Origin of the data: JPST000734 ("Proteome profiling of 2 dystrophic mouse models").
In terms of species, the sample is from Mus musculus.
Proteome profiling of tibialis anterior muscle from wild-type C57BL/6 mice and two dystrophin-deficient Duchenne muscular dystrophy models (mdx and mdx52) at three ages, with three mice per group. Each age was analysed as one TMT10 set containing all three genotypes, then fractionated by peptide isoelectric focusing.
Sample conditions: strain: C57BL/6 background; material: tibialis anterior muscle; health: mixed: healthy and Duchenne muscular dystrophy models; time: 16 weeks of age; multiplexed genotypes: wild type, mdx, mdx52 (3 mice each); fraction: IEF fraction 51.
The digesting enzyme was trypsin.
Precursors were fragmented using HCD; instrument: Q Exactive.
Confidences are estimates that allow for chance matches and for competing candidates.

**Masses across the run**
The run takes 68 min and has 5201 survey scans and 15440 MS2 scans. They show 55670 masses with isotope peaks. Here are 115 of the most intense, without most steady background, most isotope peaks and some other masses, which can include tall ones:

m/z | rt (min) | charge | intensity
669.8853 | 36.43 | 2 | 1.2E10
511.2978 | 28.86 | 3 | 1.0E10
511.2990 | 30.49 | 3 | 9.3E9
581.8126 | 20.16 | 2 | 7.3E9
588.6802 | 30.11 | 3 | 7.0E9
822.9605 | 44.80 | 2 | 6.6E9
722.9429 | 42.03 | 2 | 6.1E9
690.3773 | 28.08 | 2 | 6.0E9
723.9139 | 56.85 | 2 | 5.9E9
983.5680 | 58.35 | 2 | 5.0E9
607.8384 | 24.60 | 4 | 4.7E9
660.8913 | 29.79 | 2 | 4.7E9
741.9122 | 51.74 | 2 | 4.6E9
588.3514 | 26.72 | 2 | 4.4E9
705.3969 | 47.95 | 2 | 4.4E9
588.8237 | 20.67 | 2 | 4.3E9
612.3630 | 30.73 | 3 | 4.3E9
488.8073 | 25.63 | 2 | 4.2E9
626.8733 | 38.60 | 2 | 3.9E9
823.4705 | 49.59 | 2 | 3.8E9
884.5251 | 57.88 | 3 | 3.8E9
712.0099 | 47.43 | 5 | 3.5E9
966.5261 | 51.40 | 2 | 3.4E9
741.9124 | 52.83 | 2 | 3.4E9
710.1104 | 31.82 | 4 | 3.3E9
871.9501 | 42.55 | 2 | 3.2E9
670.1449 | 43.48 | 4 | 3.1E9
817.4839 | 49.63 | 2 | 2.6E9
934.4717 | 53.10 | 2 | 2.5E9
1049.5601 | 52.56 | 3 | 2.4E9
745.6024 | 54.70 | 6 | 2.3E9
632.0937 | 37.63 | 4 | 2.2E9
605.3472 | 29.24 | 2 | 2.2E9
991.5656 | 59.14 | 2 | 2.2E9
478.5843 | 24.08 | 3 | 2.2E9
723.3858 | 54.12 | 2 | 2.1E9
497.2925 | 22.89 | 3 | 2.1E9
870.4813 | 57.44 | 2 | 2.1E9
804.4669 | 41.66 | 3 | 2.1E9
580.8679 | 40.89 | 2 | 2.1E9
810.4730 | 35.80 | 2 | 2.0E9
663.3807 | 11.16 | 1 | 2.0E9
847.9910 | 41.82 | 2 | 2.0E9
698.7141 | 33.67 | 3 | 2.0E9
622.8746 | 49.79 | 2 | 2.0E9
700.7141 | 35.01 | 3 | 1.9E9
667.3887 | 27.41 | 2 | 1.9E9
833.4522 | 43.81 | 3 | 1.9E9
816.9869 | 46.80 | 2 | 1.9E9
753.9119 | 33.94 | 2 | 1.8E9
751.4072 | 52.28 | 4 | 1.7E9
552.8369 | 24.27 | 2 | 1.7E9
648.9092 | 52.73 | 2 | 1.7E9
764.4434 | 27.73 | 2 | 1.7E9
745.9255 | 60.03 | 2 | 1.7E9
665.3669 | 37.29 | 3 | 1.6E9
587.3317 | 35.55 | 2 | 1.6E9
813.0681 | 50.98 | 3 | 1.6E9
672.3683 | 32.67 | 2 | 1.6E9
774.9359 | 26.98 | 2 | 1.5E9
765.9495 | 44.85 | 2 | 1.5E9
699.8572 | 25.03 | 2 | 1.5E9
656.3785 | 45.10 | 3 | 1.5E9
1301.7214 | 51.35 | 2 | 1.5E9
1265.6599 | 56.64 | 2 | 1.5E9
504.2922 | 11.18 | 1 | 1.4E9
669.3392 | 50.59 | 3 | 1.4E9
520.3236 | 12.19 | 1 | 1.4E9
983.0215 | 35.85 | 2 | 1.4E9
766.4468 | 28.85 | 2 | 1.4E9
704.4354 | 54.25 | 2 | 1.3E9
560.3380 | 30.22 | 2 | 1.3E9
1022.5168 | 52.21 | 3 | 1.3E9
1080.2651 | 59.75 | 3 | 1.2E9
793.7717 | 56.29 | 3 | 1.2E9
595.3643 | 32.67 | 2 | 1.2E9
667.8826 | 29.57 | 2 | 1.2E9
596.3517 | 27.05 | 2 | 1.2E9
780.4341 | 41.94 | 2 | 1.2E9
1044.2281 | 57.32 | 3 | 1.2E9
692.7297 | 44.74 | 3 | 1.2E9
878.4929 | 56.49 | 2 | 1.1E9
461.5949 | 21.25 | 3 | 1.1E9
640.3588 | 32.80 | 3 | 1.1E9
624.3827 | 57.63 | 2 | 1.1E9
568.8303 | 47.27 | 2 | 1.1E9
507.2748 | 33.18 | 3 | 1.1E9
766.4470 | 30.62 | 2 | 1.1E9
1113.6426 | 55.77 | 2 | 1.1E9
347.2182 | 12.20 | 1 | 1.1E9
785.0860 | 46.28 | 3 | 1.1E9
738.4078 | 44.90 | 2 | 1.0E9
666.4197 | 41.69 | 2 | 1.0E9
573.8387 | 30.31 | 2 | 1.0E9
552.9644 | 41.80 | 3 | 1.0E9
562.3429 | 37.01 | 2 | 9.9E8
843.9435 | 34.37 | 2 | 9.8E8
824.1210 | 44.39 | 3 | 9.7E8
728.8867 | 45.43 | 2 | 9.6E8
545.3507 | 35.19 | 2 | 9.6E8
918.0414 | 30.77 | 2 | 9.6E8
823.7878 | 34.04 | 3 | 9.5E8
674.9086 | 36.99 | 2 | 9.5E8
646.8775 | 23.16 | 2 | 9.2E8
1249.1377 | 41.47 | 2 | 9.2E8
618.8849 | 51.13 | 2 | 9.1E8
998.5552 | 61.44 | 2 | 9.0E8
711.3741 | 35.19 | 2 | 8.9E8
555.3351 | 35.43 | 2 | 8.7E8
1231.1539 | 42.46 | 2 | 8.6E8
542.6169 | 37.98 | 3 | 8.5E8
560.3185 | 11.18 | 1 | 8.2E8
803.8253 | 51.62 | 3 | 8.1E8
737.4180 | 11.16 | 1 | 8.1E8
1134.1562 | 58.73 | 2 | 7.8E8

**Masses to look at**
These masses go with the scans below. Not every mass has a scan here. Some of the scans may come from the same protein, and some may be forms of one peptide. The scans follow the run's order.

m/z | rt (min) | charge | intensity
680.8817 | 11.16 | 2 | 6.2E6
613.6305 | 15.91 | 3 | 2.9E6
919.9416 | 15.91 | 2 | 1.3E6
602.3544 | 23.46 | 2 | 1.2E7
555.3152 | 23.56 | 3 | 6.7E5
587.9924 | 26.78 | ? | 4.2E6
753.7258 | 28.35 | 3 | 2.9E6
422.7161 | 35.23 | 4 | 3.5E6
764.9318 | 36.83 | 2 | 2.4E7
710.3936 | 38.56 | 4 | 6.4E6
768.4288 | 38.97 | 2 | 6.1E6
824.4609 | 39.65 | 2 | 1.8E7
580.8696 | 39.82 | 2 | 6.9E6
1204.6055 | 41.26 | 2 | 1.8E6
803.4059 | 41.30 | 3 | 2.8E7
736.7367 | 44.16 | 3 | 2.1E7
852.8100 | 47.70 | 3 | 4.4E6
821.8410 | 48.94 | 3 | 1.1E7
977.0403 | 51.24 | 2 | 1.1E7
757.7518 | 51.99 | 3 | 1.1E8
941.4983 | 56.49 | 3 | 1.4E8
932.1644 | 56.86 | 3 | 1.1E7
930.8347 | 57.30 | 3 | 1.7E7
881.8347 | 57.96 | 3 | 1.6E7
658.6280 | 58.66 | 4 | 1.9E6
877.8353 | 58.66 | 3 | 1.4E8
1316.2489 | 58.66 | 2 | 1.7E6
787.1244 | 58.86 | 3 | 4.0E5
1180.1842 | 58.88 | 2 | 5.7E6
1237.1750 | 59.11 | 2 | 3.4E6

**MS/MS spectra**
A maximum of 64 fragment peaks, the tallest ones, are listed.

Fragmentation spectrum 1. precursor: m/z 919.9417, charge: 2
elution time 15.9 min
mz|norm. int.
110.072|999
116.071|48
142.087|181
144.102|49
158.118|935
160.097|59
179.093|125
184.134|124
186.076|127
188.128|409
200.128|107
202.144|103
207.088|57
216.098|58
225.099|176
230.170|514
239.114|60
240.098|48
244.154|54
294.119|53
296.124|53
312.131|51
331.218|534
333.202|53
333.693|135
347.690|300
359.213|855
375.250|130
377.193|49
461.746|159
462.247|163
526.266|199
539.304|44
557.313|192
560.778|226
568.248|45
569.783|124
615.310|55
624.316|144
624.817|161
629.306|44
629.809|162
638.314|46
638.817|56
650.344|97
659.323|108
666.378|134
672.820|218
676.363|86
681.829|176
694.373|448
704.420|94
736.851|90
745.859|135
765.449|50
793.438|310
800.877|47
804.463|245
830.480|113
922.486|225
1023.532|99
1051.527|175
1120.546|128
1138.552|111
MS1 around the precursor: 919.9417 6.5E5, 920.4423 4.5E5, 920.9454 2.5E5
Identified fragments:
359.213 → b1 +(+229.16)-E
557.313 → b3 +PT
694.373 → b4 +H
793.438 → b5 +V
922.486 → b6 +E
1051.527 → b7 +E
526.266 → b7 2+
1138.552 → b8 +S
569.783 → b8 2+
638.314 → b9 2+ +H
681.829 → b10 2+ +S
745.859 → b11 2+ +Q
539.304 → b3-H2O
676.363 → b4-H2O
1120.546 → b8-H2O
560.778 → b8-H2O 2+
629.306 → b9-H2O 2+
672.820 → b10-H2O 2+
736.851 → b11-H2O 2+
800.877 → b12-H2O 2+
331.218 → a1
666.378 → a4
765.449 → a5
1023.532 → a7
207.088 → internal SH-H2O
216.098 → internal SQ
225.099 → internal SH
239.114 → internal TH
294.119 → internal SHS-H2O
312.131 → internal SHS
110.072 → imm. H
230.170 → cleaved tag
638.817 → b9 2+ isotope
Proposed peptides:
  (+229.16)-EPTHVEESHSQQTT	firm
From: Titin (Ttn, A2ASS6)

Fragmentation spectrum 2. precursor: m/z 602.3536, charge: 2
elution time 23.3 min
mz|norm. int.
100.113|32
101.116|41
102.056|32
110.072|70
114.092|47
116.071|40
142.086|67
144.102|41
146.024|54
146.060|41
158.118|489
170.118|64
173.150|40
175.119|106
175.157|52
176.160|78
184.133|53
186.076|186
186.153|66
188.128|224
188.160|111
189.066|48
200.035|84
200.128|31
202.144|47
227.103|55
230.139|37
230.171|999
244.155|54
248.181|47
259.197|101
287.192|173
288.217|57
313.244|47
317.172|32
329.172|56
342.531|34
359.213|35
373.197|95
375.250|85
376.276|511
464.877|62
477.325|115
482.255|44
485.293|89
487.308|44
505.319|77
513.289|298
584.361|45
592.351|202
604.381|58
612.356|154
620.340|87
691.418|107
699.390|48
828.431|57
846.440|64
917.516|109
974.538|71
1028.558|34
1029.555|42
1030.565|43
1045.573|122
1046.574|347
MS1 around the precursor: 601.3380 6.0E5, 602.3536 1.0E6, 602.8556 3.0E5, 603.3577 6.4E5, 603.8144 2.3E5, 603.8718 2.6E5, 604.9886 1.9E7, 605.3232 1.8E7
Identified fragments:
376.276 → y1 +K(+229.16)
505.319 → y2 +E
592.351 → y3 +S
691.418 → y4 +V
917.516 → y6 +PE
287.192 → b1 +(+229.16)-G
513.289 → b3 +PE
612.356 → b4 +V
699.390 → b5 +S
828.431 → b6 +E
487.308 → y2-H2O
259.197 → a1
485.293 → a3
584.361 → a4
102.056 → imm. E
230.171 → cleaved tag
Proposed peptides:
  (+229.16)-GPEVSEK(+229.16)	good
From: Titin (Ttn, A2ASS6)

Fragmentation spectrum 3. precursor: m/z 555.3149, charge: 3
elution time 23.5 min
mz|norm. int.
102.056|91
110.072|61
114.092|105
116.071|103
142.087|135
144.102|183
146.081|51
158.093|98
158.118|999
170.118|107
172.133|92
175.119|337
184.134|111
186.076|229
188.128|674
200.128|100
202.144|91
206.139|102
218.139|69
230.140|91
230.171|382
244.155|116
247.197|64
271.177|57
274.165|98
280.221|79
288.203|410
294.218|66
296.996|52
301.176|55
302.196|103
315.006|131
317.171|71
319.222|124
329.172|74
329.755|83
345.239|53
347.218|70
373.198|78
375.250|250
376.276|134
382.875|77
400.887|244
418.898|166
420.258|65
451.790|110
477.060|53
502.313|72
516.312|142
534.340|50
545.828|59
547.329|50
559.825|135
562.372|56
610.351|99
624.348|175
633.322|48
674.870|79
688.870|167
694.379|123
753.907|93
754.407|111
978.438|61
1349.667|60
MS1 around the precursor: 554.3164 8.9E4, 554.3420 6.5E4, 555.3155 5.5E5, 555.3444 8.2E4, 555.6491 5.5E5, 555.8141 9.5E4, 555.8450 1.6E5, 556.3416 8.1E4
Identified fragments:
175.119 → y1 +R
288.203 → y2 +L
633.322 → y5 +SEE
978.438 → y8 +SEE
294.218 → b1 2+ +(+229.16)-K(+229.16)
451.790 → b4 2+ +VSE
516.312 → b5 2+ +E
559.825 → b6 2+ +S
624.348 → b7 2+ +E
688.870 → b8 2+ +E
158.093 → y1-NH3
271.177 → y2-NH3
102.056 → imm. E
230.171 → cleaved tag
Proposed peptides:
  (+229.16)-K(+229.16)VSEESEELR	firm
From: Titin (Ttn, A2ASS6)

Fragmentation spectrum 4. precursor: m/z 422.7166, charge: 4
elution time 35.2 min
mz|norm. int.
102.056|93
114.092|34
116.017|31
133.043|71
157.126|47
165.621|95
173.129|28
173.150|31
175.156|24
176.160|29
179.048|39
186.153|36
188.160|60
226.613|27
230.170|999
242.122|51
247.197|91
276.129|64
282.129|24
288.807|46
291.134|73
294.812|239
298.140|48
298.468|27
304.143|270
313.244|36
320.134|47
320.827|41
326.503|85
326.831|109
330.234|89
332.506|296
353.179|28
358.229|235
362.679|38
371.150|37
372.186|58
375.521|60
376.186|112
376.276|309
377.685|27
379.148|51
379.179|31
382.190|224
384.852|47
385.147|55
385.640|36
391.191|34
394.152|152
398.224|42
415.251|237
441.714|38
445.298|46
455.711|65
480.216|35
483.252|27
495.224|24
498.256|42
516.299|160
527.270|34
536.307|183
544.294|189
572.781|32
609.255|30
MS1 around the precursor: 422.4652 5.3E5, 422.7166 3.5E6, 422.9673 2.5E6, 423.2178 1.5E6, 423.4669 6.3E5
Identified fragments:
376.276 → y1 +K(+229.16)
536.307 → y2 +C(+57.02)
572.781 → y7 2+
358.229 → b1 +(+229.16)-Q
415.251 → b2 +G
544.294 → b3 +E
398.224 → b2-NH3
527.270 → b3-NH3
330.234 → a1
516.299 → a3
102.056 → imm. E
133.043 → imm. C(cam)
230.170 → cleaved tag
Proposed peptides:
  (+229.16)-QGESIQLEC(+57.02)K(+229.16) with a calcium ion in place of two protons (+37.947 Da) (unlocalised)	good
From: Titin (Ttn, A2ASS6)

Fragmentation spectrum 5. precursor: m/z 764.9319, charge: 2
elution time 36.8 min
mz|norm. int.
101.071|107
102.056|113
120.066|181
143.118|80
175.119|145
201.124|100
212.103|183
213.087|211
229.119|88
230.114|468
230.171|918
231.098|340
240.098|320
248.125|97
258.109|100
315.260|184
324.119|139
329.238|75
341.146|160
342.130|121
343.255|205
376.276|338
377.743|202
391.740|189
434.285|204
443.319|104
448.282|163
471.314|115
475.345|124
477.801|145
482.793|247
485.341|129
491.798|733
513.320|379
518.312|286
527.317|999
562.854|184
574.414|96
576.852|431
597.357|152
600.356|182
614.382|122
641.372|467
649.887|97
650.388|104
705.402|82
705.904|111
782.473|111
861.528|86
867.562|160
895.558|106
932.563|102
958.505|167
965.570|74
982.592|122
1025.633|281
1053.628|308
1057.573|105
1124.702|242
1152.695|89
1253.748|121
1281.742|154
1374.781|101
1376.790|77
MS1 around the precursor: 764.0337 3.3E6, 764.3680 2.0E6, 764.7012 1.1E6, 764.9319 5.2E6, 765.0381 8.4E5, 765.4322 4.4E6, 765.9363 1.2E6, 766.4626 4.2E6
Identified fragments:
120.066 → y1 +T
248.125 → y2 +Q
329.238 → b1 +(+229.16)-V
485.341 → b2 +R
614.382 → b3 +E
782.473 → b5 +PA
895.558 → b6 +I
448.282 → b6 2+
982.592 → b7 +S
491.798 → b7 2+
1053.628 → b8 +A
527.317 → b8 2+
1152.695 → b9 +V
576.852 → b9 2+
1281.742 → b10 +E
641.372 → b10 2+
705.402 → b11 2+ +Q
102.056 → y1-H2O
230.114 → y2-H2O
231.098 → y2-NH3
597.357 → b3-NH3
965.570 → b7-NH3
482.793 → b7-H2O 2+
518.312 → b8-H2O 2+
867.562 → a6
1025.633 → a8
1124.702 → a9
1253.748 → a10
201.124 → internal IS
229.119 → internal VE
240.098 → internal EQ-H2O
258.109 → internal EQ
101.071 → imm. Q
230.171 → cleaved tag
705.904 → b11 2+ isotope
Proposed peptides:
  (+229.16)-VREPAISAVEQT	firm
From: Titin (Ttn, A2ASS6)

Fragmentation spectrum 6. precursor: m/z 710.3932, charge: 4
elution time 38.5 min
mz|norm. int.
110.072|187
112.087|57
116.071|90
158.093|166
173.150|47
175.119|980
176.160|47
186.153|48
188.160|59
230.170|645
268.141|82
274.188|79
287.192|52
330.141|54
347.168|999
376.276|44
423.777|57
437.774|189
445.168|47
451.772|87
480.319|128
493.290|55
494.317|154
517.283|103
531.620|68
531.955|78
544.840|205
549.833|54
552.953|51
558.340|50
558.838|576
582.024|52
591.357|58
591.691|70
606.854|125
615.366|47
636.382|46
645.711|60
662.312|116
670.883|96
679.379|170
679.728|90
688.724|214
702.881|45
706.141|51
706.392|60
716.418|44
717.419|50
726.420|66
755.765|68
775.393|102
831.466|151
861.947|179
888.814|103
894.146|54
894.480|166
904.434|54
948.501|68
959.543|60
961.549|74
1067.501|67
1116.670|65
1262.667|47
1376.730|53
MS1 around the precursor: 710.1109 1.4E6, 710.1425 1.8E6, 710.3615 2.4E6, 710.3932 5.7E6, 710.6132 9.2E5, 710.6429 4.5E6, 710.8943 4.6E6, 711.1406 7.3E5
Identified fragments:
175.119 → y1 +R
347.168 → y3 +GD
662.312 → y6 +SID
775.393 → y7 +I
904.434 → y8 +E
1067.501 → y9 +Y
861.947 → y13 2+
287.192 → b1 +(+229.16)-G
517.283 → b3 +TE
437.774 → b4 2+ +K(+229.16)
494.317 → b5 2+ +L
1116.670 → b6 +E
558.838 → b6 2+
591.357 → b10 3+
645.711 → b11 3+ +Y
688.724 → b12 3+ +E
726.420 → b13 3+ +I
831.466 → b16 3+ +SID
888.814 → b18 3+ +GD
158.093 → y1-NH3
330.141 → y3-NH3
445.168 → y4-NH3
549.833 → b6-H2O 2+
959.543 → b11-NH3 2+
706.141 → prec-NH3 4+
948.501 → internal PSNK(+229.16)YE
112.087 → imm. R-NH3
230.170 → cleaved tag
591.691 → b10 3+ isotope
706.392 → prec-NH3 4+ isotope
Proposed peptides:
  (+229.16)-GTEK(+229.16)LEPSNK(+229.16)YEISIDGDR	firm
From: Titin (Ttn, A2ASS6)

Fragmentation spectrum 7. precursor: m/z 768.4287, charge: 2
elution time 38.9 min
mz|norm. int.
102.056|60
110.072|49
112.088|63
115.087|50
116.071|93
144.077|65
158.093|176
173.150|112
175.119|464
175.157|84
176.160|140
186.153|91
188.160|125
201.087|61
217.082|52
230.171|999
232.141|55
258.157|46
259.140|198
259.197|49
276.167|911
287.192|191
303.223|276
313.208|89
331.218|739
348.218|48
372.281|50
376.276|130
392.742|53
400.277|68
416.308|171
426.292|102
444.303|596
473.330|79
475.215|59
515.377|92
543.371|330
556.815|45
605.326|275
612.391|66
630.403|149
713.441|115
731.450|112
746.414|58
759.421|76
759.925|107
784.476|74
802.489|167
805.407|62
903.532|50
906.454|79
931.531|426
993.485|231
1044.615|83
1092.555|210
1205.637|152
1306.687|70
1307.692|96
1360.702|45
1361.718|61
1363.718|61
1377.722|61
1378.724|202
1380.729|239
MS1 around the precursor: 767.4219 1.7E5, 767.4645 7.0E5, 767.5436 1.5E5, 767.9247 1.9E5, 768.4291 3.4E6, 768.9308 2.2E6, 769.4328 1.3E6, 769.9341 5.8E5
Identified fragments:
175.119 → y1 +R
276.167 → y2 +T
605.326 → y5 +ISE
805.407 → y7 +AQ(+0.98)
906.454 → y8 +T
993.485 → y9 +S
1092.555 → y10 +V
1205.637 → y11 +I
331.218 → b1 +(+229.16)-T
444.303 → b2 +I
543.371 → b3 +V
630.403 → b4 +S
731.450 → b5 +T
802.489 → b6 +A
931.531 → b7 +Q(+0.98)
1044.615 → b8 +I
158.093 → y1-NH3
258.157 → y2-H2O
259.140 → y2-NH3
475.215 → y4-NH3
426.292 → b2-H2O
612.391 → b4-H2O
713.441 → b5-H2O
784.476 → b6-H2O
303.223 → a1
416.308 → a2
515.377 → a3
903.532 → a7
759.421 → prec-H2O 2+
201.087 → internal AQ(+0.98)
217.082 → internal SE
102.056 → imm. E
112.088 → imm. R-NH3
230.171 → cleaved tag
759.925 → prec-H2O 2+ isotope
Proposed peptides:
  (+229.16)-TIVSTAQ(+0.98)ISETR	firm
From: Titin (Ttn, A2ASS6)

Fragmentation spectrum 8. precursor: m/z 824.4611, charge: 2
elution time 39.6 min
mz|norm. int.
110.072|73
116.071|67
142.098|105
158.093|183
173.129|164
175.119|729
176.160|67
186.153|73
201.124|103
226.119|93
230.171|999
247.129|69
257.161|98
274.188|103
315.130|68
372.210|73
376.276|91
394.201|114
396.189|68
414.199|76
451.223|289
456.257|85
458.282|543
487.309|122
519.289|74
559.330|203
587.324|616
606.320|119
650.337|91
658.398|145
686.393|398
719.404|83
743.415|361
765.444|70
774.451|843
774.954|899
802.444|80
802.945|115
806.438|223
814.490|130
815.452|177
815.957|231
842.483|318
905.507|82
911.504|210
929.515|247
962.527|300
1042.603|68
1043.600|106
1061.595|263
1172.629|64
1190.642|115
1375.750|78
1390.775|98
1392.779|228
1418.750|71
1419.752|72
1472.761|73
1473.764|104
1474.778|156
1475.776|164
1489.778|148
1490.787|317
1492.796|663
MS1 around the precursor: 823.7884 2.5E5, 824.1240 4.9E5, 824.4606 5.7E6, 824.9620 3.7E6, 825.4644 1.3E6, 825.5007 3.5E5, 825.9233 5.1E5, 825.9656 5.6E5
Identified fragments:
175.119 → y1 +R
274.188 → y2 +V
519.289 → y5 +GST
606.320 → y6 +S
719.404 → y7 +I
806.438 → y8 +S
905.507 → y9 +V
962.527 → y10 +G
1061.595 → y11 +V
1190.642 → y12 +E
458.282 → b1 +(+229.16)-K(+100.02)
587.324 → b2 +E
686.393 → b3 +V
743.415 → b4 +G
842.483 → b5 +V
929.515 → b6 +S
1042.603 → b7 +I
158.093 → y1-NH3
257.161 → y2-NH3
1172.629 → y12-H2O
911.504 → b6-H2O
456.257 → b6-H2O 2+
559.330 → a2
658.398 → a3
814.490 → a5
815.452 → prec-H2O 2+
173.129 → internal SI-CO
201.124 → internal SI
230.171 → cleaved tag
815.957 → prec-H2O 2+ isotope
Proposed peptides:
  (+229.16)-K(+100.02)EVGVSISGSTVR	good
From: Titin (Ttn, A2ASS6)

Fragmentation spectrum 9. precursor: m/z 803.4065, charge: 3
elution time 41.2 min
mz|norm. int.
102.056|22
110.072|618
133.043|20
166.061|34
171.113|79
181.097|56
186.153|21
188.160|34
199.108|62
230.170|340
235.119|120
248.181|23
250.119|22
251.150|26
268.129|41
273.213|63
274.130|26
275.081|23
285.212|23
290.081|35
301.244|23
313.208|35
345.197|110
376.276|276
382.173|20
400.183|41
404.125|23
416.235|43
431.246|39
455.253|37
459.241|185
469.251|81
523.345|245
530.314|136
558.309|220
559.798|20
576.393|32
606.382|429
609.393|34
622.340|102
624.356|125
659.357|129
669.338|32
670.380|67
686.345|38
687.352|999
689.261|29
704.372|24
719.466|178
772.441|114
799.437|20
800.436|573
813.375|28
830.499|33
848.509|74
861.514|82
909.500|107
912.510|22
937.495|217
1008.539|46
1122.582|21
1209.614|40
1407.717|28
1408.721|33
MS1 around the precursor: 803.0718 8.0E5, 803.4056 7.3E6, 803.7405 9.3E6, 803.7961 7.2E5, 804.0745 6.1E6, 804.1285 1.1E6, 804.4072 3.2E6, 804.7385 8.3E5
Identified fragments:
376.276 → y1 +K(+229.16)
523.345 → y2 +F
670.380 → y3 +M(+15.99)
912.510 → y5 +EI
345.197 → b1 +(+229.16)-N(+0.98)
459.241 → b2 +N
558.309 → b3 +V
687.352 → b4 +E
800.436 → b5 +I
937.495 → b6 +H
469.251 → b6 2+
813.375 → b12 2+
606.382 → y3-CH4SO
719.466 → y4-CH4SO
848.509 → y5-CH4SO
1008.539 → y6-CH4SO
1122.582 → y7-CH4SO
1209.614 → y8-CH4SO
1407.717 → y10-CH4SO
669.338 → b4-H2O
431.246 → a2
530.314 → a3
659.357 → a4
772.441 → a5
909.500 → a6
171.113 → internal PT-CO
181.097 → internal PT-H2O
199.108 → internal PT
235.119 → internal HP
251.150 → internal IH
275.081 → internal NC(+57.02)
290.081 → internal C(+57.02)E
400.183 → internal PTSN
404.125 → internal NC(+57.02)E
689.261 → internal PTSNC(+57.02)E
102.056 → imm. E
110.072 → imm. H
133.043 → imm. C(cam)
230.170 → cleaved tag
1408.721 → y10-CH4SO isotope
Proposed peptides:
  (+229.16)-N(+0.98)NVEIHPTSNC(+57.02)EIM(+15.99)FK(+229.16)	good
From: Titin (Ttn, A2ASS6)

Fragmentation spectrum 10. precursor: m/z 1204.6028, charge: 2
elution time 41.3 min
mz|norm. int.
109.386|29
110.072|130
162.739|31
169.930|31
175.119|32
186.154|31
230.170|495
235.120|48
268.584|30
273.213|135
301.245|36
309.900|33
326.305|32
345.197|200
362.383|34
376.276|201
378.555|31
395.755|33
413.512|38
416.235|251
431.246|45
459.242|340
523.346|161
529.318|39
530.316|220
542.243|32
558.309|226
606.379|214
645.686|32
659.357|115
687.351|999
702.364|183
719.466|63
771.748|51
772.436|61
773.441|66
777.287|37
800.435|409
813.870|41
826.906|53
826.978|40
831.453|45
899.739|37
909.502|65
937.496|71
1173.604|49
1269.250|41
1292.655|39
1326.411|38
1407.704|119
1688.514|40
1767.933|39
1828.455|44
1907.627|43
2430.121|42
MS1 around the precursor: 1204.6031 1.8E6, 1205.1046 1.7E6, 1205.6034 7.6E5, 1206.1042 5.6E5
Same neutral mass as scan 9, in a different charge state and at about the same time. Recurring here: that scan's b1, b2, b3, b4, b5, b6, y1 and y2.
Identified fragments:
376.276 → y1 +K(+229.16)
523.346 → y2 +F
345.197 → b1 +(+229.16)-N(+0.98)
459.242 → b2 +N
558.309 → b3 +V
687.351 → b4 +E
800.435 → b5 +I
937.496 → b6 +H
606.379 → y3-CH4SO
719.466 → y4-CH4SO
431.246 → a2
530.316 → a3
659.357 → a4
772.436 → a5
909.502 → a6
235.120 → internal HP
110.072 → imm. H
230.170 → cleaved tag
Proposed peptides:
  (+229.16)-N(+0.98)NVEIHPTSNC(+57.02)EIM(+15.99)FK(+229.16)	good
  (+229.16)-N(+0.98)NVEIHP(+15.99)TSNC(+57.02)EIMFK(+229.16)	speculative
From: Titin (Ttn, A2ASS6)

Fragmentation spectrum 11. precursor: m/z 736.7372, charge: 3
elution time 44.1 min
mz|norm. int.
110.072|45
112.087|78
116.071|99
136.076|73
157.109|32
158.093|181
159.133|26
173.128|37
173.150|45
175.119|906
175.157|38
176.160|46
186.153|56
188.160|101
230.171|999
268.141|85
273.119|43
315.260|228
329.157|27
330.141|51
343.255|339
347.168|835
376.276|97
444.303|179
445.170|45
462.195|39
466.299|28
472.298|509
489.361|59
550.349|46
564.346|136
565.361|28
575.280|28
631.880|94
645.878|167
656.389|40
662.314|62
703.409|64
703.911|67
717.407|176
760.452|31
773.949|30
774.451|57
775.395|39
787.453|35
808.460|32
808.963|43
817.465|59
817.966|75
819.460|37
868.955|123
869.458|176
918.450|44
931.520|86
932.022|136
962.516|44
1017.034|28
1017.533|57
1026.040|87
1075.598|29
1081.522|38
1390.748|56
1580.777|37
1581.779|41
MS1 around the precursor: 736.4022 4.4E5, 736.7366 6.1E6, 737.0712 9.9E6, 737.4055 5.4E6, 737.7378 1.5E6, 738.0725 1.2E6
Compared with scan 6, the neutral mass is about 630.35 Da lighter. The peaks in common include that scan's y1, y3, y6 and y7.
Identified fragments:
175.119 → y1 +R
347.168 → y3 +GD
462.195 → y4 +D
575.280 → y5 +I
662.314 → y6 +S
775.395 → y7 +I
918.450 → y8 +E(+14.02)
1081.522 → y9 +Y
868.955 → y13 2+
343.255 → b1 +(+229.16)-L
472.298 → b2 +E
564.346 → b6 2+
645.878 → b7 2+ +Y
717.407 → b8 2+ +E(+14.02)
773.949 → b9 2+ +I
817.465 → b10 2+ +S
931.520 → b12 2+ +ID
157.109 → y1-H2O
158.093 → y1-NH3
273.119 → y2-NH3
329.157 → y3-H2O
330.141 → y3-NH3
445.170 → y4-NH3
808.460 → b10-H2O 2+
315.260 → a1
444.303 → a2
656.389 → internal PSNK(+229.16)
819.460 → internal PSNK(+229.16)Y
962.516 → internal PSNK(+229.16)YE(+14.02)
112.087 → imm. R-NH3
136.076 → imm. Y
230.171 → cleaved tag
808.963 → b10-H2O 2+ isotope
817.966 → b10 2+ isotope
869.458 → y13 2+ isotope
932.022 → b12 2+ isotope
Proposed peptides:
  (+229.16)-LEPSNK(+229.16)YE(+14.02)ISIDGDR	good
From: Titin (Ttn, A2ASS6)

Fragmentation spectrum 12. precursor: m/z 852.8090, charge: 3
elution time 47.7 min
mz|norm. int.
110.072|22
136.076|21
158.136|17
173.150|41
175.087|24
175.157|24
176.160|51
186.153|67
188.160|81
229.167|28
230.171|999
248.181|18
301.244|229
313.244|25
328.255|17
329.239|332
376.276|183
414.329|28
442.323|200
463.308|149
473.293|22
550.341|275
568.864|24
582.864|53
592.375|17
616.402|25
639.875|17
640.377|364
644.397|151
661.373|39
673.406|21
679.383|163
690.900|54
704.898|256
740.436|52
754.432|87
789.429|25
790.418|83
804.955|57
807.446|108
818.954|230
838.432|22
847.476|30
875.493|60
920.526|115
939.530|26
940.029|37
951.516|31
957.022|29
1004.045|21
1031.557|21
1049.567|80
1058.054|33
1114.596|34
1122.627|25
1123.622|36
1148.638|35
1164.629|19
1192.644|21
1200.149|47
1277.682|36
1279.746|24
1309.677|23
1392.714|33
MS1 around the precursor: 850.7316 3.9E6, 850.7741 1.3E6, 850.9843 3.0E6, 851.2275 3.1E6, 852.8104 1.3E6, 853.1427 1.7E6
Identified fragments:
376.276 → y1 +K(+229.16)
463.308 → y2 +S
550.341 → y3 +S
679.383 → y4 +E
920.526 → y6 +IQ
1049.567 → y7 +E
1148.638 → y8 +V
1277.682 → y9 +E
1392.714 → y10 +D
957.022 → y12 2+ +YK(+229.16)
1058.054 → y13 2+ +W(+15.99)
1114.596 → y14 2+ +L
329.239 → b1 +(+229.16)-V
442.323 → b2 +L
644.397 → b3 +W(+15.99)
582.864 → b5 2+ +YK(+229.16)
1279.746 → b6 +D
640.377 → b6 2+
704.898 → b7 2+ +E
754.432 → b8 2+ +V
818.954 → b9 2+ +E
875.493 → b10 2+ +I
939.530 → b11 2+ +Q
1004.045 → b12 2+ +E
661.373 → y4-H2O
789.429 → y5-H2O
790.418 → y5-NH3
1031.557 → y7-H2O
301.244 → a1
414.329 → a2
616.402 → a3
473.293 → internal K(+229.16)D
838.432 → internal W(+15.99)YK(+229.16)D
136.076 → imm. Y
230.171 → cleaved tag
940.029 → b11 2+ isotope
Proposed peptides:
  (+229.16)-VLW(+15.99)YK(+229.16)DEVEIQESSK(+229.16)	good
From: Titin (Ttn, A2ASS6)

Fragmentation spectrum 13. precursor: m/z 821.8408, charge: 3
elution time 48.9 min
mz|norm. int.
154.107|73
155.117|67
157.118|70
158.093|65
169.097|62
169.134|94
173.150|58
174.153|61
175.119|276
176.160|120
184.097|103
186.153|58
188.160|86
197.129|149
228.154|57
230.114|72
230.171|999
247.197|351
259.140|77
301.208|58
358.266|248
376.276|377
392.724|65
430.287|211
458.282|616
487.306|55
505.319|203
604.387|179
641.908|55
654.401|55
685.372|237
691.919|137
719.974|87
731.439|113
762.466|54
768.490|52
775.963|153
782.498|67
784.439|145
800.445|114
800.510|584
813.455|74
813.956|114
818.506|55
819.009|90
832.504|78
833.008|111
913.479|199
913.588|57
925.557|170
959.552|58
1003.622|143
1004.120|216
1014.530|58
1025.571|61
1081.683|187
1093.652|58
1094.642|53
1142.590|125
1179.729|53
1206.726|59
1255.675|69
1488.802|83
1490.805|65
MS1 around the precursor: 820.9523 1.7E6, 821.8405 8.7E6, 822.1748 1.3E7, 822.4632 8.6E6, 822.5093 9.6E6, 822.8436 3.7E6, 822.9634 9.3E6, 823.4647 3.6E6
Identified fragments:
376.276 → y1 +K(+229.16)
505.319 → y2 +E
604.387 → y3 +V
800.510 → y5 +PV
913.588 → y6 +I
1081.683 → y8 +PA
719.974 → y9 2+ +K(+229.16)
1003.622 → y14 2+
458.282 → b1 +(+229.16)-K(+100.02)
654.401 → b3 +PV
1025.571 → b6 +IEE
691.919 → b7 2+ +K(+229.16)
775.963 → b9 2+ +PA
832.504 → b10 2+ +I
358.266 → y1-H2O
487.306 → y2-H2O
782.498 → y5-H2O
731.439 → b8-H2O 2+
430.287 → a1
925.557 → internal PVIEEK(+229.16)
230.171 → cleaved tag
833.008 → b10 2+ isotope
1004.120 → y14 2+ isotope
Proposed peptides:
  (+229.16)-K(+100.02)PVIEEK(+229.16)PAIPVVEK(+229.16)	good
From: Titin (Ttn, A2ASS6)

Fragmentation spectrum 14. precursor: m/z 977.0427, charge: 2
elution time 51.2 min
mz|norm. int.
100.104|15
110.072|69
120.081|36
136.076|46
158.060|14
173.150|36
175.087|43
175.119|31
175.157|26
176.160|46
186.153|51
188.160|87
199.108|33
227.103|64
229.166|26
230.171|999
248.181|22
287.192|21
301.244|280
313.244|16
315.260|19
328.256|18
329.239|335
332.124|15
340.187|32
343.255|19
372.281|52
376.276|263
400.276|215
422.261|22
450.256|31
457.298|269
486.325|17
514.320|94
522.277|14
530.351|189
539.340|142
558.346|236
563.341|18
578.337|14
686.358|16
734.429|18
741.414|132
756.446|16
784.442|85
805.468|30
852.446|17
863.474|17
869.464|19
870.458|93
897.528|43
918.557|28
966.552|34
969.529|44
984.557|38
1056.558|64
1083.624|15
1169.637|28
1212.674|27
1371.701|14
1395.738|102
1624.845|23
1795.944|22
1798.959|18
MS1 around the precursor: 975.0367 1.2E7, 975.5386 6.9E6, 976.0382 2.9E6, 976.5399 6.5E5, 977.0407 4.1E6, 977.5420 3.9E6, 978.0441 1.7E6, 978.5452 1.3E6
Identified fragments:
376.276 → y1 +K(+229.16)
539.340 → y2 +Y
741.414 → y3 +W(+15.99)
870.458 → y4 +E
969.529 → y5 +V
1056.558 → y6 +S
1169.637 → y7 +L
1395.738 → y9 +PE
1624.845 → y12 +AGT
329.239 → b1 +(+229.16)-V
400.276 → b2 +A
457.298 → b3 +G
558.346 → b4 +T
784.442 → b6 +PE
897.528 → b7 +L
984.557 → b8 +S
1083.624 → b9 +V
1212.674 → b10 +E
852.446 → y4-H2O
966.552 → b8-H2O
301.244 → a1
372.281 → a2
530.351 → a4
756.446 → a6
199.108 → internal TP
227.103 → internal PE
332.124 → internal EW(+15.99)
340.187 → internal PEL
136.076 → imm. Y
230.171 → cleaved tag
Proposed peptides:
  (+229.16)-VAGTPELSVEW(+15.99)YK(+229.16)	good
From: Titin (Ttn, A2ASS6)

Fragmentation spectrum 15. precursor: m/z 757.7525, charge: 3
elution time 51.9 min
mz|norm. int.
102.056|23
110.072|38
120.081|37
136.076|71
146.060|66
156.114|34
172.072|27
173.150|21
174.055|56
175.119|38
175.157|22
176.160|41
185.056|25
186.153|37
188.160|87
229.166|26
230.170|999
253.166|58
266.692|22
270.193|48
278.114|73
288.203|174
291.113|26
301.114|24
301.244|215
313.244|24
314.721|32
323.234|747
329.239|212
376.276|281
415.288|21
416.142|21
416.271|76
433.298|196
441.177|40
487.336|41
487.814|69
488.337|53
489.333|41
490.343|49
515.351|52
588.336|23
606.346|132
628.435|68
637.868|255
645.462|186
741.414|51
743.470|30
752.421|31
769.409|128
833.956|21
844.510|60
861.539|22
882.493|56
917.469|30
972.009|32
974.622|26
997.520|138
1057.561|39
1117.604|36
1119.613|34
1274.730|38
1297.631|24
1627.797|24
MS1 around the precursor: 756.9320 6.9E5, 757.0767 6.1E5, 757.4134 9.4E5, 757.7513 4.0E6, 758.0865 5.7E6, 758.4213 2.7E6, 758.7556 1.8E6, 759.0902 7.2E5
Identified fragments:
376.276 → y1 +K(+229.16)
266.692 → y2 2+ +R
645.462 → y3 +L
323.234 → y3 2+
861.539 → y5 +TD
974.622 → y6 +I
487.814 → y6 2+
1274.730 → y9 +GNE
637.868 → y9 2+
972.009 → y14 2+
329.239 → b1 +(+229.16)-V
416.271 → b2 +S
606.346 → b3 +W(+3.99)
769.409 → b4 +Y
882.493 → b5 +L
997.520 → b6 +D
1297.631 → b9 +GNE
515.351 → y2-NH3
628.435 → y3-NH3
314.721 → y3-NH3 2+
844.510 → y5-NH3
588.336 → b3-H2O
301.244 → a1
741.414 → a4
172.072 → internal GN
270.193 → internal LR
278.114 → internal SW(+3.99)
301.114 → internal GNE
416.142 → internal DGNE
441.177 → internal SW(+3.99)Y
102.056 → imm. E
136.076 → imm. Y
230.170 → cleaved tag
Proposed peptides:
  (+229.16)-VSW(+3.99)YLDGNEITDLRK(+229.16)	good
From: Titin (Ttn, A2ASS6)

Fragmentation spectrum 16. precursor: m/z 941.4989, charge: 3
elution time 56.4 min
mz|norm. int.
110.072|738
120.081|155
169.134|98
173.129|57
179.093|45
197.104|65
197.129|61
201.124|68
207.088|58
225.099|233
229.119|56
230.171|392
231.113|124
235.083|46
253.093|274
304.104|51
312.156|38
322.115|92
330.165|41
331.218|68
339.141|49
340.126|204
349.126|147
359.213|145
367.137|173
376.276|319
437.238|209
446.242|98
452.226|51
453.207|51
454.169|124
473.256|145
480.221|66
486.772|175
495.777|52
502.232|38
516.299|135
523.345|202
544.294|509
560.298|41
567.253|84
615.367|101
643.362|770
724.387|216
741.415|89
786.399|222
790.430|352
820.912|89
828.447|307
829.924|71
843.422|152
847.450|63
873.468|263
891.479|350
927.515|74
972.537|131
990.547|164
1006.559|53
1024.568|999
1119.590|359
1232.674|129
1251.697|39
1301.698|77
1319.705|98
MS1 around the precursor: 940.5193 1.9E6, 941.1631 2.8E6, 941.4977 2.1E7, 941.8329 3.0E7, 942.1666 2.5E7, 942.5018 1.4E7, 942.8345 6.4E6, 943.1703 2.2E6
Identified fragments:
376.276 → y1 +K(+229.16)
523.345 → y2 +F
741.415 → y3 +W(+31.99)
828.447 → y4 +S
927.515 → y5 +V
1024.568 → y6 +P
1251.697 → y8 +NI
359.213 → b1 +(+229.16)-E
473.256 → b2 +N
544.294 → b3 +A
643.362 → b4 +V
790.430 → b5 +F
891.479 → b6 +T
990.547 → b7 +V
1119.590 → b8 +E
1232.674 → b9 +L
1319.705 → b10 +S
786.399 → b12 2+ +HD
843.422 → b13 2+ +N
724.387 → y3-NH3
1006.559 → y6-H2O
873.468 → b6-H2O
972.537 → b7-H2O
1301.698 → b10-H2O
331.218 → a1
516.299 → a3
615.367 → a4
169.134 → internal PV-CO
173.129 → internal TV-CO
197.104 → internal SH-CO
197.129 → internal PV
201.124 → internal TV
207.088 → internal SH-H2O
225.099 → internal SH
229.119 → internal VE
253.093 → internal HD
312.156 → internal TVE-H2O
322.115 → internal SHD-H2O
330.165 → internal TVE
340.126 → internal SHD
367.137 → internal HDN
453.207 → internal LSHD
454.169 → internal SHDN
480.221 → internal HDNI
502.232 → internal PVSW(+31.99)
110.072 → imm. H
120.081 → imm. F
230.171 → cleaved tag
Proposed peptides:
  (+229.16)-ENAVFTVELSHDNIPVSW(+31.99)FK(+229.16)	good
From: Titin (Ttn, A2ASS6)

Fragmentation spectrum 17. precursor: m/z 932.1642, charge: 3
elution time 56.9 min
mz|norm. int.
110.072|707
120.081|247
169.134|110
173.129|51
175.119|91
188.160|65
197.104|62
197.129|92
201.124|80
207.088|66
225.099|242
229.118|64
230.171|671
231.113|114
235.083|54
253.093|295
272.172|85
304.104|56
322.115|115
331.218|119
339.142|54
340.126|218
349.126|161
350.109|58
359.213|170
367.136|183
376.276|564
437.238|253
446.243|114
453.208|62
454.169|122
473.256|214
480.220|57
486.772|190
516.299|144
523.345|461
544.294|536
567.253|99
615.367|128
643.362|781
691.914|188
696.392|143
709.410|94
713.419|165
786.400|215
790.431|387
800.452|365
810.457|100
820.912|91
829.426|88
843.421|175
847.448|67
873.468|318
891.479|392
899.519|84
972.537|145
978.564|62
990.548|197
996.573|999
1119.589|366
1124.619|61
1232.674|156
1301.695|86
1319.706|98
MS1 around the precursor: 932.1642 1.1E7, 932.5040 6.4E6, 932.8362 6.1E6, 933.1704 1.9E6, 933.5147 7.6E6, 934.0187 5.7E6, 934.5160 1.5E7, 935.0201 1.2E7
Compared with scan 16, this peptide measures about 28.00 Da lighter. The peaks in common include that scan's b7, b8, b9, b10, b12 2+, b13 2+, y1 and y2. Moved by the same mass: that scan's y3 to 713.419, y4 to 800.452, y5 to 899.519, y6 to 996.573.
Identified fragments:
376.276 → y1 +K(+229.16)
523.345 → y2 +F
713.419 → y3 +W(+3.99)
800.452 → y4 +S
899.519 → y5 +V
996.573 → y6 +P
359.213 → b1 +(+229.16)-E
473.256 → b2 +N
544.294 → b3 +A
643.362 → b4 +V
790.431 → b5 +F
891.479 → b6 +T
990.548 → b7 +V
1119.589 → b8 +E
1232.674 → b9 +L
1319.706 → b10 +S
786.400 → b12 2+ +HD
843.421 → b13 2+ +N
696.392 → y3-NH3
978.564 → y6-H2O
873.468 → b6-H2O
972.537 → b7-H2O
1301.695 → b10-H2O
331.218 → a1
516.299 → a3
615.367 → a4
169.134 → internal PV-CO
173.129 → internal TV-CO
197.104 → internal SH-CO
197.129 → internal PV
201.124 → internal TV
207.088 → internal SH-H2O
225.099 → internal SH
229.118 → internal VE
253.093 → internal HD
322.115 → internal SHD-H2O
340.126 → internal SHD
367.136 → internal HDN
453.208 → internal LSHD
454.169 → internal SHDN
480.220 → internal HDNI
110.072 → imm. H
120.081 → imm. F
230.171 → cleaved tag
Proposed peptides:
  (+229.16)-ENAVFTVELSHDNIPVSW(+3.99)FK(+229.16)	good
From: Titin (Ttn, A2ASS6)

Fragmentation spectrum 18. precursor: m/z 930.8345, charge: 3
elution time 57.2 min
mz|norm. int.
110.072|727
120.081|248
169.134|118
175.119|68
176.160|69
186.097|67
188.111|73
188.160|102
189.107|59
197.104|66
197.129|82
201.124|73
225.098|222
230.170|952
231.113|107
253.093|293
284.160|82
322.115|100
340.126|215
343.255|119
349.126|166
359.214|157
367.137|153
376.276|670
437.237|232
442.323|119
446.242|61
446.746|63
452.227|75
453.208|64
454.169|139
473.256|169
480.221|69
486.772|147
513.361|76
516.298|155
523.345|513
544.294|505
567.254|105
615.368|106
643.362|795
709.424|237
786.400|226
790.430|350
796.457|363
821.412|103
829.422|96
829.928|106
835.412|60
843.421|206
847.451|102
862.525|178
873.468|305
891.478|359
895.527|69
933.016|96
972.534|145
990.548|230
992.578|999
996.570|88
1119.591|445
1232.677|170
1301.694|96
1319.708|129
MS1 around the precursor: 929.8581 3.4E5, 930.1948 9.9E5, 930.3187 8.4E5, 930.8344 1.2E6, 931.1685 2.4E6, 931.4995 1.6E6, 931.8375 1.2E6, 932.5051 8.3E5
Against scan 17, this peptide measures about 3.99 Da lighter. The peaks in common include scan 17's b7, b8, b9, b10, b12 2+, b13 2+, y1 and y2. Shifted by that mass: that scan's y3 to 709.424, y4 to 796.457, y5 to 895.527, y6 to 992.578.
Identified fragments:
376.276 → y1 +K(+229.16)
523.345 → y2 +F
709.424 → y3 +W
796.457 → y4 +S
895.527 → y5 +V
992.578 → y6 +P
359.214 → b1 +(+229.16)-E
473.256 → b2 +N
544.294 → b3 +A
643.362 → b4 +V
790.430 → b5 +F
891.478 → b6 +T
990.548 → b7 +V
1119.591 → b8 +E
1232.677 → b9 +L
1319.708 → b10 +S
786.400 → b12 2+ +HD
843.421 → b13 2+ +N
873.468 → b6-H2O
972.534 → b7-H2O
1301.694 → b10-H2O
516.298 → a3
615.368 → a4
169.134 → internal PV-CO
197.104 → internal SH-CO
197.129 → internal PV
201.124 → internal TV
225.098 → internal SH
253.093 → internal HD
284.160 → internal PVS
322.115 → internal SHD-H2O
340.126 → internal SHD
367.137 → internal HDN
453.208 → internal LSHD
454.169 → internal SHDN
480.221 → internal HDNI
110.072 → imm. H
120.081 → imm. F
230.170 → cleaved tag
Proposed peptides:
  (+229.16)-ENAVFTVELSHDNIPVSWFK(+229.16)	firm
From: Titin (Ttn, A2ASS6)

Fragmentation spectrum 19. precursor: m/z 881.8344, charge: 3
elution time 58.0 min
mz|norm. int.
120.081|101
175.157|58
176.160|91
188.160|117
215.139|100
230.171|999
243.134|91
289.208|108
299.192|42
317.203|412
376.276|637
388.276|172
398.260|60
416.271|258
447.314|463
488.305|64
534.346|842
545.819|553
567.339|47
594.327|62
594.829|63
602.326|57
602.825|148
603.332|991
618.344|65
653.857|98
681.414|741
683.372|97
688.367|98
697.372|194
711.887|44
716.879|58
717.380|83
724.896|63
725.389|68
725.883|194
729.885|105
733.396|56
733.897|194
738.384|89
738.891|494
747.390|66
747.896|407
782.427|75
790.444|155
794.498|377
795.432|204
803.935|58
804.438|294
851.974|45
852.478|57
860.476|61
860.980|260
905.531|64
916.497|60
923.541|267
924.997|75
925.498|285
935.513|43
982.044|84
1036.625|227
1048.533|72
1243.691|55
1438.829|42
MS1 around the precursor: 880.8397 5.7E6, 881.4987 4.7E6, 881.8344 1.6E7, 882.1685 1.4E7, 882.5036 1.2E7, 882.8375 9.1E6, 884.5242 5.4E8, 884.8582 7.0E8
Identified fragments:
376.276 → y1 +K(+229.16)
447.314 → y2 +A
534.346 → y3 +S
681.414 → y4 +F
794.498 → y5 +L
923.541 → y6 +E
1036.625 → y7 +L
1438.829 → y11
317.203 → b1 +(+229.16)-S
416.271 → b2 +V
618.344 → b3 +W(+15.99)
488.305 → b4 2+ +K(+229.16)
545.819 → b5 2+ +D
603.332 → b6 2+ +D
653.857 → b7 2+ +T
697.372 → b8 2+ +S
747.896 → b9 2+ +T
804.438 → b10 2+ +I
860.980 → b11 2+ +L
925.498 → b12 2+ +E
982.044 → b13 2+ +L
905.531 → y6-H2O
398.260 → b2-H2O
594.327 → b6-H2O 2+
688.367 → b8-H2O 2+
738.891 → b9-H2O 2+
795.432 → b10-H2O 2+
851.974 → b11-H2O 2+
916.497 → b12-H2O 2+
289.208 → a1
388.276 → a2
215.139 → internal TI
243.134 → internal LE
120.081 → imm. F
230.171 → cleaved tag
594.829 → b6-H2O 2+ isotope
852.478 → b11-H2O 2+ isotope
Proposed peptides:
  (+229.16)-SVW(+15.99)K(+229.16)DDTSTILELFSAK(+229.16)	good
From: Titin (Ttn, A2ASS6)

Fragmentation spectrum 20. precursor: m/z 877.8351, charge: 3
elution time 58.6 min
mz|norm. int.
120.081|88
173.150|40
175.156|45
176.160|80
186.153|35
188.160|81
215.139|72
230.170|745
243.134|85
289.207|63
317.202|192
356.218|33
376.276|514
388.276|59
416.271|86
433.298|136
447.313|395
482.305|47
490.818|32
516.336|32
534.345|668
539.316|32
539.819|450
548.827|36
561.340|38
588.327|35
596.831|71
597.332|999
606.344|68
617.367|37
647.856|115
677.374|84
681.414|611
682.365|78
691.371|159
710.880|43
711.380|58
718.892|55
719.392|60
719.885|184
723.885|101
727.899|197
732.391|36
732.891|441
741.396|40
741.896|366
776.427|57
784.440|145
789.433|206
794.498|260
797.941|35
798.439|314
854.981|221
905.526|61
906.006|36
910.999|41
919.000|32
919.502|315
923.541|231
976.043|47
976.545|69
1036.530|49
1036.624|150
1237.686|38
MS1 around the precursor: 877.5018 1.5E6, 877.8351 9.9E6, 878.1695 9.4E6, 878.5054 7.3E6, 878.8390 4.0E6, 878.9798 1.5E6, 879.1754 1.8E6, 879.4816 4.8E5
Compared with scan 19, the neutral mass is about 12.00 Da lighter. Recurring here: scan 19's b2, y1, y2, y3, y4, y5, y6 and y7. Moved by the same mass, divided by the ion's charge: scan 19's b3 to 606.344, b4 2+ to 482.305, b5 2+ to 539.819, b6 2+ to 597.332, b7 2+ to 647.856.
Identified fragments:
376.276 → y1 +K(+229.16)
447.313 → y2 +A
534.345 → y3 +S
681.414 → y4 +F
794.498 → y5 +L
923.541 → y6 +E
1036.624 → y7 +L
317.202 → b1 +(+229.16)-S
416.271 → b2 +V
606.344 → b3 +W(+3.99)
482.305 → b4 2+ +K(+229.16)
539.819 → b5 2+ +D
597.332 → b6 2+ +D
647.856 → b7 2+ +T
691.371 → b8 2+ +S
741.896 → b9 2+ +T
798.439 → b10 2+ +I
854.981 → b11 2+ +L
919.502 → b12 2+ +E
976.043 → b13 2+ +L
516.336 → y3-H2O
905.526 → y6-H2O
617.367 → y9-NH3 2+
682.365 → b8-H2O 2+
732.891 → b9-H2O 2+
789.433 → b10-H2O 2+
289.207 → a1
388.276 → a2
215.139 → internal TI
243.134 → internal LE
356.218 → internal ILE
120.081 → imm. F
230.170 → cleaved tag
976.545 → b13 2+ isotope
Proposed peptides:
  (+229.16)-SVW(+3.99)K(+229.16)DDTSTILELFSAK(+229.16)	good
From: Titin (Ttn, A2ASS6)

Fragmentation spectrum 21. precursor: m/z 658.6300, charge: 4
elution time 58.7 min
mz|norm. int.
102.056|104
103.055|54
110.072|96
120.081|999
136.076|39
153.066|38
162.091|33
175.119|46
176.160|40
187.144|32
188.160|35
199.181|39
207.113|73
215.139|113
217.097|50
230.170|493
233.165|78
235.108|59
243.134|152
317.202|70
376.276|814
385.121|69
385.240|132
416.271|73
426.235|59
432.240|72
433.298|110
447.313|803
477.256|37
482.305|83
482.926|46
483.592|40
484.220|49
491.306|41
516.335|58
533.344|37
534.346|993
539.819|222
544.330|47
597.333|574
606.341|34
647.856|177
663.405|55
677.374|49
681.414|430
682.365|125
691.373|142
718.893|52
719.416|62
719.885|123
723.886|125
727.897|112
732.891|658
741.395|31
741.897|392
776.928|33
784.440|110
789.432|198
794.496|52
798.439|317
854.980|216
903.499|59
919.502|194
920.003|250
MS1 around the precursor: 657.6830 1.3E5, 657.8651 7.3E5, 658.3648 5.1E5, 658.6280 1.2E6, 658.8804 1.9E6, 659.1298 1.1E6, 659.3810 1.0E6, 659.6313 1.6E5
Same neutral mass as scan 20, at another charge and at about the same time. Recurring here: scan 20's b10 2+, b11 2+, b12 2+, y1, y2, y3, y4 and y5.
Identified fragments:
376.276 → y1 +K(+229.16)
447.313 → y2 +A
534.346 → y3 +S
681.414 → y4 +F
794.496 → y5 +L
317.202 → b1 +(+229.16)-S
416.271 → b2 +V
606.341 → b3 +W(+3.99)
482.305 → b4 2+ +K(+229.16)
539.819 → b5 2+ +D
597.333 → b6 2+ +D
647.856 → b7 2+ +T
691.373 → b8 2+ +S
741.897 → b9 2+ +T
798.439 → b10 2+ +I
854.980 → b11 2+ +L
919.502 → b12 2+ +E
516.335 → y3-H2O
663.405 → y4-H2O
682.365 → b8-H2O 2+
732.891 → b9-H2O 2+
789.432 → b10-H2O 2+
187.144 → internal TI-CO
207.113 → internal FS-CO
215.139 → internal TI
217.097 → internal FS-H2O
235.108 → internal FS
243.134 → internal LE
102.056 → imm. E
120.081 → imm. F
230.170 → cleaved tag
920.003 → b12 2+ isotope
Proposed peptides:
  (+229.16)-SVW(+3.99)K(+229.16)DDTSTILELFSAK(+229.16)	good
From: Titin (Ttn, A2ASS6)

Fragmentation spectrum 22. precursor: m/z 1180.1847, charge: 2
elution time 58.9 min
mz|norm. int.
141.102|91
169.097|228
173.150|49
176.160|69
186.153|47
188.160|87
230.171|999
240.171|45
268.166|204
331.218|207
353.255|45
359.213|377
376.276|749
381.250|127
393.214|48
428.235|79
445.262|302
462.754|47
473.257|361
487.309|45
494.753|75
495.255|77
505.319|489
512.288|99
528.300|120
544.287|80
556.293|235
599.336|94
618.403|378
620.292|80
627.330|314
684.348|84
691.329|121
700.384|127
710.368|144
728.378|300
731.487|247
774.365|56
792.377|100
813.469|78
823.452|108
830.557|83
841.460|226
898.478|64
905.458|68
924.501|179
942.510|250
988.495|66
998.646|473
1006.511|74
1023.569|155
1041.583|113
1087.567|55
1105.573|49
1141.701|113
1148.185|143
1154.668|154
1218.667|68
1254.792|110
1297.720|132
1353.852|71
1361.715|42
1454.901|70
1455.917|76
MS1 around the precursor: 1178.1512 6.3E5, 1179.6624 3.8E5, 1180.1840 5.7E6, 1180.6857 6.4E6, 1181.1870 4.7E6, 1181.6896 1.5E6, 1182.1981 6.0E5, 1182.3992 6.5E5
Identified fragments:
376.276 → y1 +K(+229.16)
505.319 → y2 +E
618.403 → y3 +I
731.487 → y4 +I
830.557 → y5 +V
998.646 → y7 +PA
1141.701 → y8 +E(+14.02)
1254.792 → y9 +L
1353.852 → y10 +V
1454.901 → y11 +T
359.213 → b1 +(+229.16)-E
473.257 → b2 +N
620.292 → b3 +M(+15.99)
691.329 → b4 +A
792.377 → b5 +T
905.458 → b6 +L
1006.511 → b7 +T
1105.573 → b8 +V
1218.667 → b9 +L
1361.715 → b10 +E(+14.02)
487.309 → y2-H2O
556.293 → b3-CH4SO
627.330 → b4-CH4SO
728.378 → b5-CH4SO
774.365 → b5-H2O
841.460 → b6-CH4SO
942.510 → b7-CH4SO
988.495 → b7-H2O
1041.583 → b8-CH4SO
1087.567 → b8-H2O
1154.668 → b9-CH4SO
1297.720 → b10-CH4SO
331.218 → a1
445.262 → a2
1148.185 → prec-CH4SO 2+
141.102 → internal PA-CO
169.097 → internal PA
268.166 → internal PAV
381.250 → internal PAVI
230.171 → cleaved tag
Proposed peptides:
  (+229.16)-ENM(+15.99)ATLTVLE(+14.02)PAVIIEK(+229.16)	good
From: Titin (Ttn, A2ASS6)

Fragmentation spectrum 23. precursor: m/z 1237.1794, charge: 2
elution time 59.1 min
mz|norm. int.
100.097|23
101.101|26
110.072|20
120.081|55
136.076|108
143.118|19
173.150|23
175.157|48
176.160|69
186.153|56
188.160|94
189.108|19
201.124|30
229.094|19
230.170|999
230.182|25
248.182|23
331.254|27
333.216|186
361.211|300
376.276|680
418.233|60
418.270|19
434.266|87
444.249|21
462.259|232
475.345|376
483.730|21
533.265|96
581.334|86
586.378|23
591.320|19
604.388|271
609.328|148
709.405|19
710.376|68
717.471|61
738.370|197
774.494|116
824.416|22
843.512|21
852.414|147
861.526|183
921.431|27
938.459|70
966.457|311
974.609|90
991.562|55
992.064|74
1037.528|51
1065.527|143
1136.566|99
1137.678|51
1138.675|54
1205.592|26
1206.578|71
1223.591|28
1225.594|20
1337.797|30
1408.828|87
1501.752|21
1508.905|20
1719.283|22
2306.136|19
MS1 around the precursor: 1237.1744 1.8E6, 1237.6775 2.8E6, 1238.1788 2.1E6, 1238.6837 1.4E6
Identified fragments:
376.276 → y1 +K(+229.16)
475.345 → y2 +V
604.388 → y3 +E
717.471 → y4 +I
774.494 → y5 +G
861.526 → y6 +S
974.609 → y7 +L
1137.678 → y8 +Y
1337.797 → y10 +SL
1408.828 → y11 +A
361.211 → b1 +(+229.16)-M
462.259 → b2 +T
609.328 → b3 +F
738.370 → b4 +E
852.414 → b5 +N
966.457 → b6 +N
1065.527 → b7 +V
1136.566 → b8 +A
1223.591 → b9 +S
586.378 → y3-H2O
843.512 → y6-H2O
444.249 → b2-H2O
591.320 → b3-H2O
1205.592 → b9-H2O
1206.578 → b9-NH3
333.216 → a1
434.266 → a2
581.334 → a3
710.376 → a4
824.416 → a5
938.459 → a6
1037.528 → a7
201.124 → internal SL
229.094 → internal NN
120.081 → imm. F
136.076 → imm. Y
230.170 → cleaved tag
1138.675 → y8 isotope
Proposed peptides:
  (+229.16)-MTFENNVASLYLSGIEVK(+229.16)	firm
From: Titin (Ttn, A2ASS6)

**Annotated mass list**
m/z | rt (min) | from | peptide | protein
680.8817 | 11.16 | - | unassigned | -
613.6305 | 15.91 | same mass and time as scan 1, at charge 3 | (+229.16)-EPTHVEESHSQQTT | Ttn
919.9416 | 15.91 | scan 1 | (+229.16)-EPTHVEESHSQQTT | Ttn
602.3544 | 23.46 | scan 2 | (+229.16)-GPEVSEK(+229.16) | Ttn
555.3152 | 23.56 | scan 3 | (+229.16)-K(+229.16)VSEESEELR | Ttn
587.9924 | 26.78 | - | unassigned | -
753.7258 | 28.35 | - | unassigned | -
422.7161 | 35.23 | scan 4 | (+229.16)-QGESIQLEC(+57.02)K(+229.16) + a calcium ion in place of two protons (+37.947 Da) (site open) | Ttn
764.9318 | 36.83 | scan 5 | (+229.16)-VREPAISAVEQT | Ttn
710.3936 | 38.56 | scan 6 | (+229.16)-GTEK(+229.16)LEPSNK(+229.16)YEISIDGDR | Ttn
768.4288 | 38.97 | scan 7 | (+229.16)-TIVSTAQ(+0.98)ISETR | Ttn
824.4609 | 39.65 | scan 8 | (+229.16)-K(+100.02)EVGVSISGSTVR | Ttn
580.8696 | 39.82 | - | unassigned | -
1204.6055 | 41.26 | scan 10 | (+229.16)-N(+0.98)NVEIHPTSNC(+57.02)EIM(+15.99)FK(+229.16) (site uncertain) | Ttn
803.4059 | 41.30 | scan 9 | (+229.16)-N(+0.98)NVEIHPTSNC(+57.02)EIM(+15.99)FK(+229.16) | Ttn
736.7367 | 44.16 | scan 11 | (+229.16)-LEPSNK(+229.16)YE(+14.02)ISIDGDR | Ttn
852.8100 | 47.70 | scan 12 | (+229.16)-VLW(+15.99)YK(+229.16)DEVEIQESSK(+229.16) | Ttn
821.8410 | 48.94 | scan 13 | (+229.16)-K(+100.02)PVIEEK(+229.16)PAIPVVEK(+229.16) | Ttn
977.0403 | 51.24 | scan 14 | (+229.16)-VAGTPELSVEW(+15.99)YK(+229.16) | Ttn
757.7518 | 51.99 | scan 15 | (+229.16)-VSW(+3.99)YLDGNEITDLRK(+229.16) | Ttn
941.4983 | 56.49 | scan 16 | (+229.16)-ENAVFTVELSHDNIPVSW(+31.99)FK(+229.16) | Ttn
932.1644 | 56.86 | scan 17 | (+229.16)-ENAVFTVELSHDNIPVSW(+3.99)FK(+229.16) | Ttn
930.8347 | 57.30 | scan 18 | (+229.16)-ENAVFTVELSHDNIPVSWFK(+229.16) | Ttn
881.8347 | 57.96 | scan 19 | (+229.16)-SVW(+15.99)K(+229.16)DDTSTILELFSAK(+229.16) | Ttn
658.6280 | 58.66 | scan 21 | (+229.16)-SVW(+3.99)K(+229.16)DDTSTILELFSAK(+229.16) | Ttn
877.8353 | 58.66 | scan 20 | (+229.16)-SVW(+3.99)K(+229.16)DDTSTILELFSAK(+229.16) | Ttn
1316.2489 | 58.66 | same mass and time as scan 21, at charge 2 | (+229.16)-SVW(+3.99)K(+229.16)DDTSTILELFSAK(+229.16) | Ttn
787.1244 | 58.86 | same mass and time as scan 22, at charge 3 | (+229.16)-ENM(+15.99)ATLTVLE(+14.02)PAVIIEK(+229.16) | Ttn
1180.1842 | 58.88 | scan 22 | (+229.16)-ENM(+15.99)ATLTVLE(+14.02)PAVIIEK(+229.16) | Ttn
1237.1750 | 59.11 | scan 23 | (+229.16)-MTFENNVASLYLSGIEVK(+229.16) | Ttn

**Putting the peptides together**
- Scans 1, 2, 3, 4, 5, 6, 7, 8, 9, 10, 11, 12, 13, 14, 15, 16, 17, 18, 19, 20, 21, 22 and 23: 18 peptides of Titin (Ttn, A2ASS6). These scans cover residues 206-217, 437-448, 720-733, 903-915, 1995-2004, 5422-5439, 5703-5719, 5781-5795, 6581-6597, 6615-6627, 7266-7275, 8225-8239, 9174-9189, 9581-9599, 11377-11383, 12441-12455 and 13733-13752 of its 35213 residues.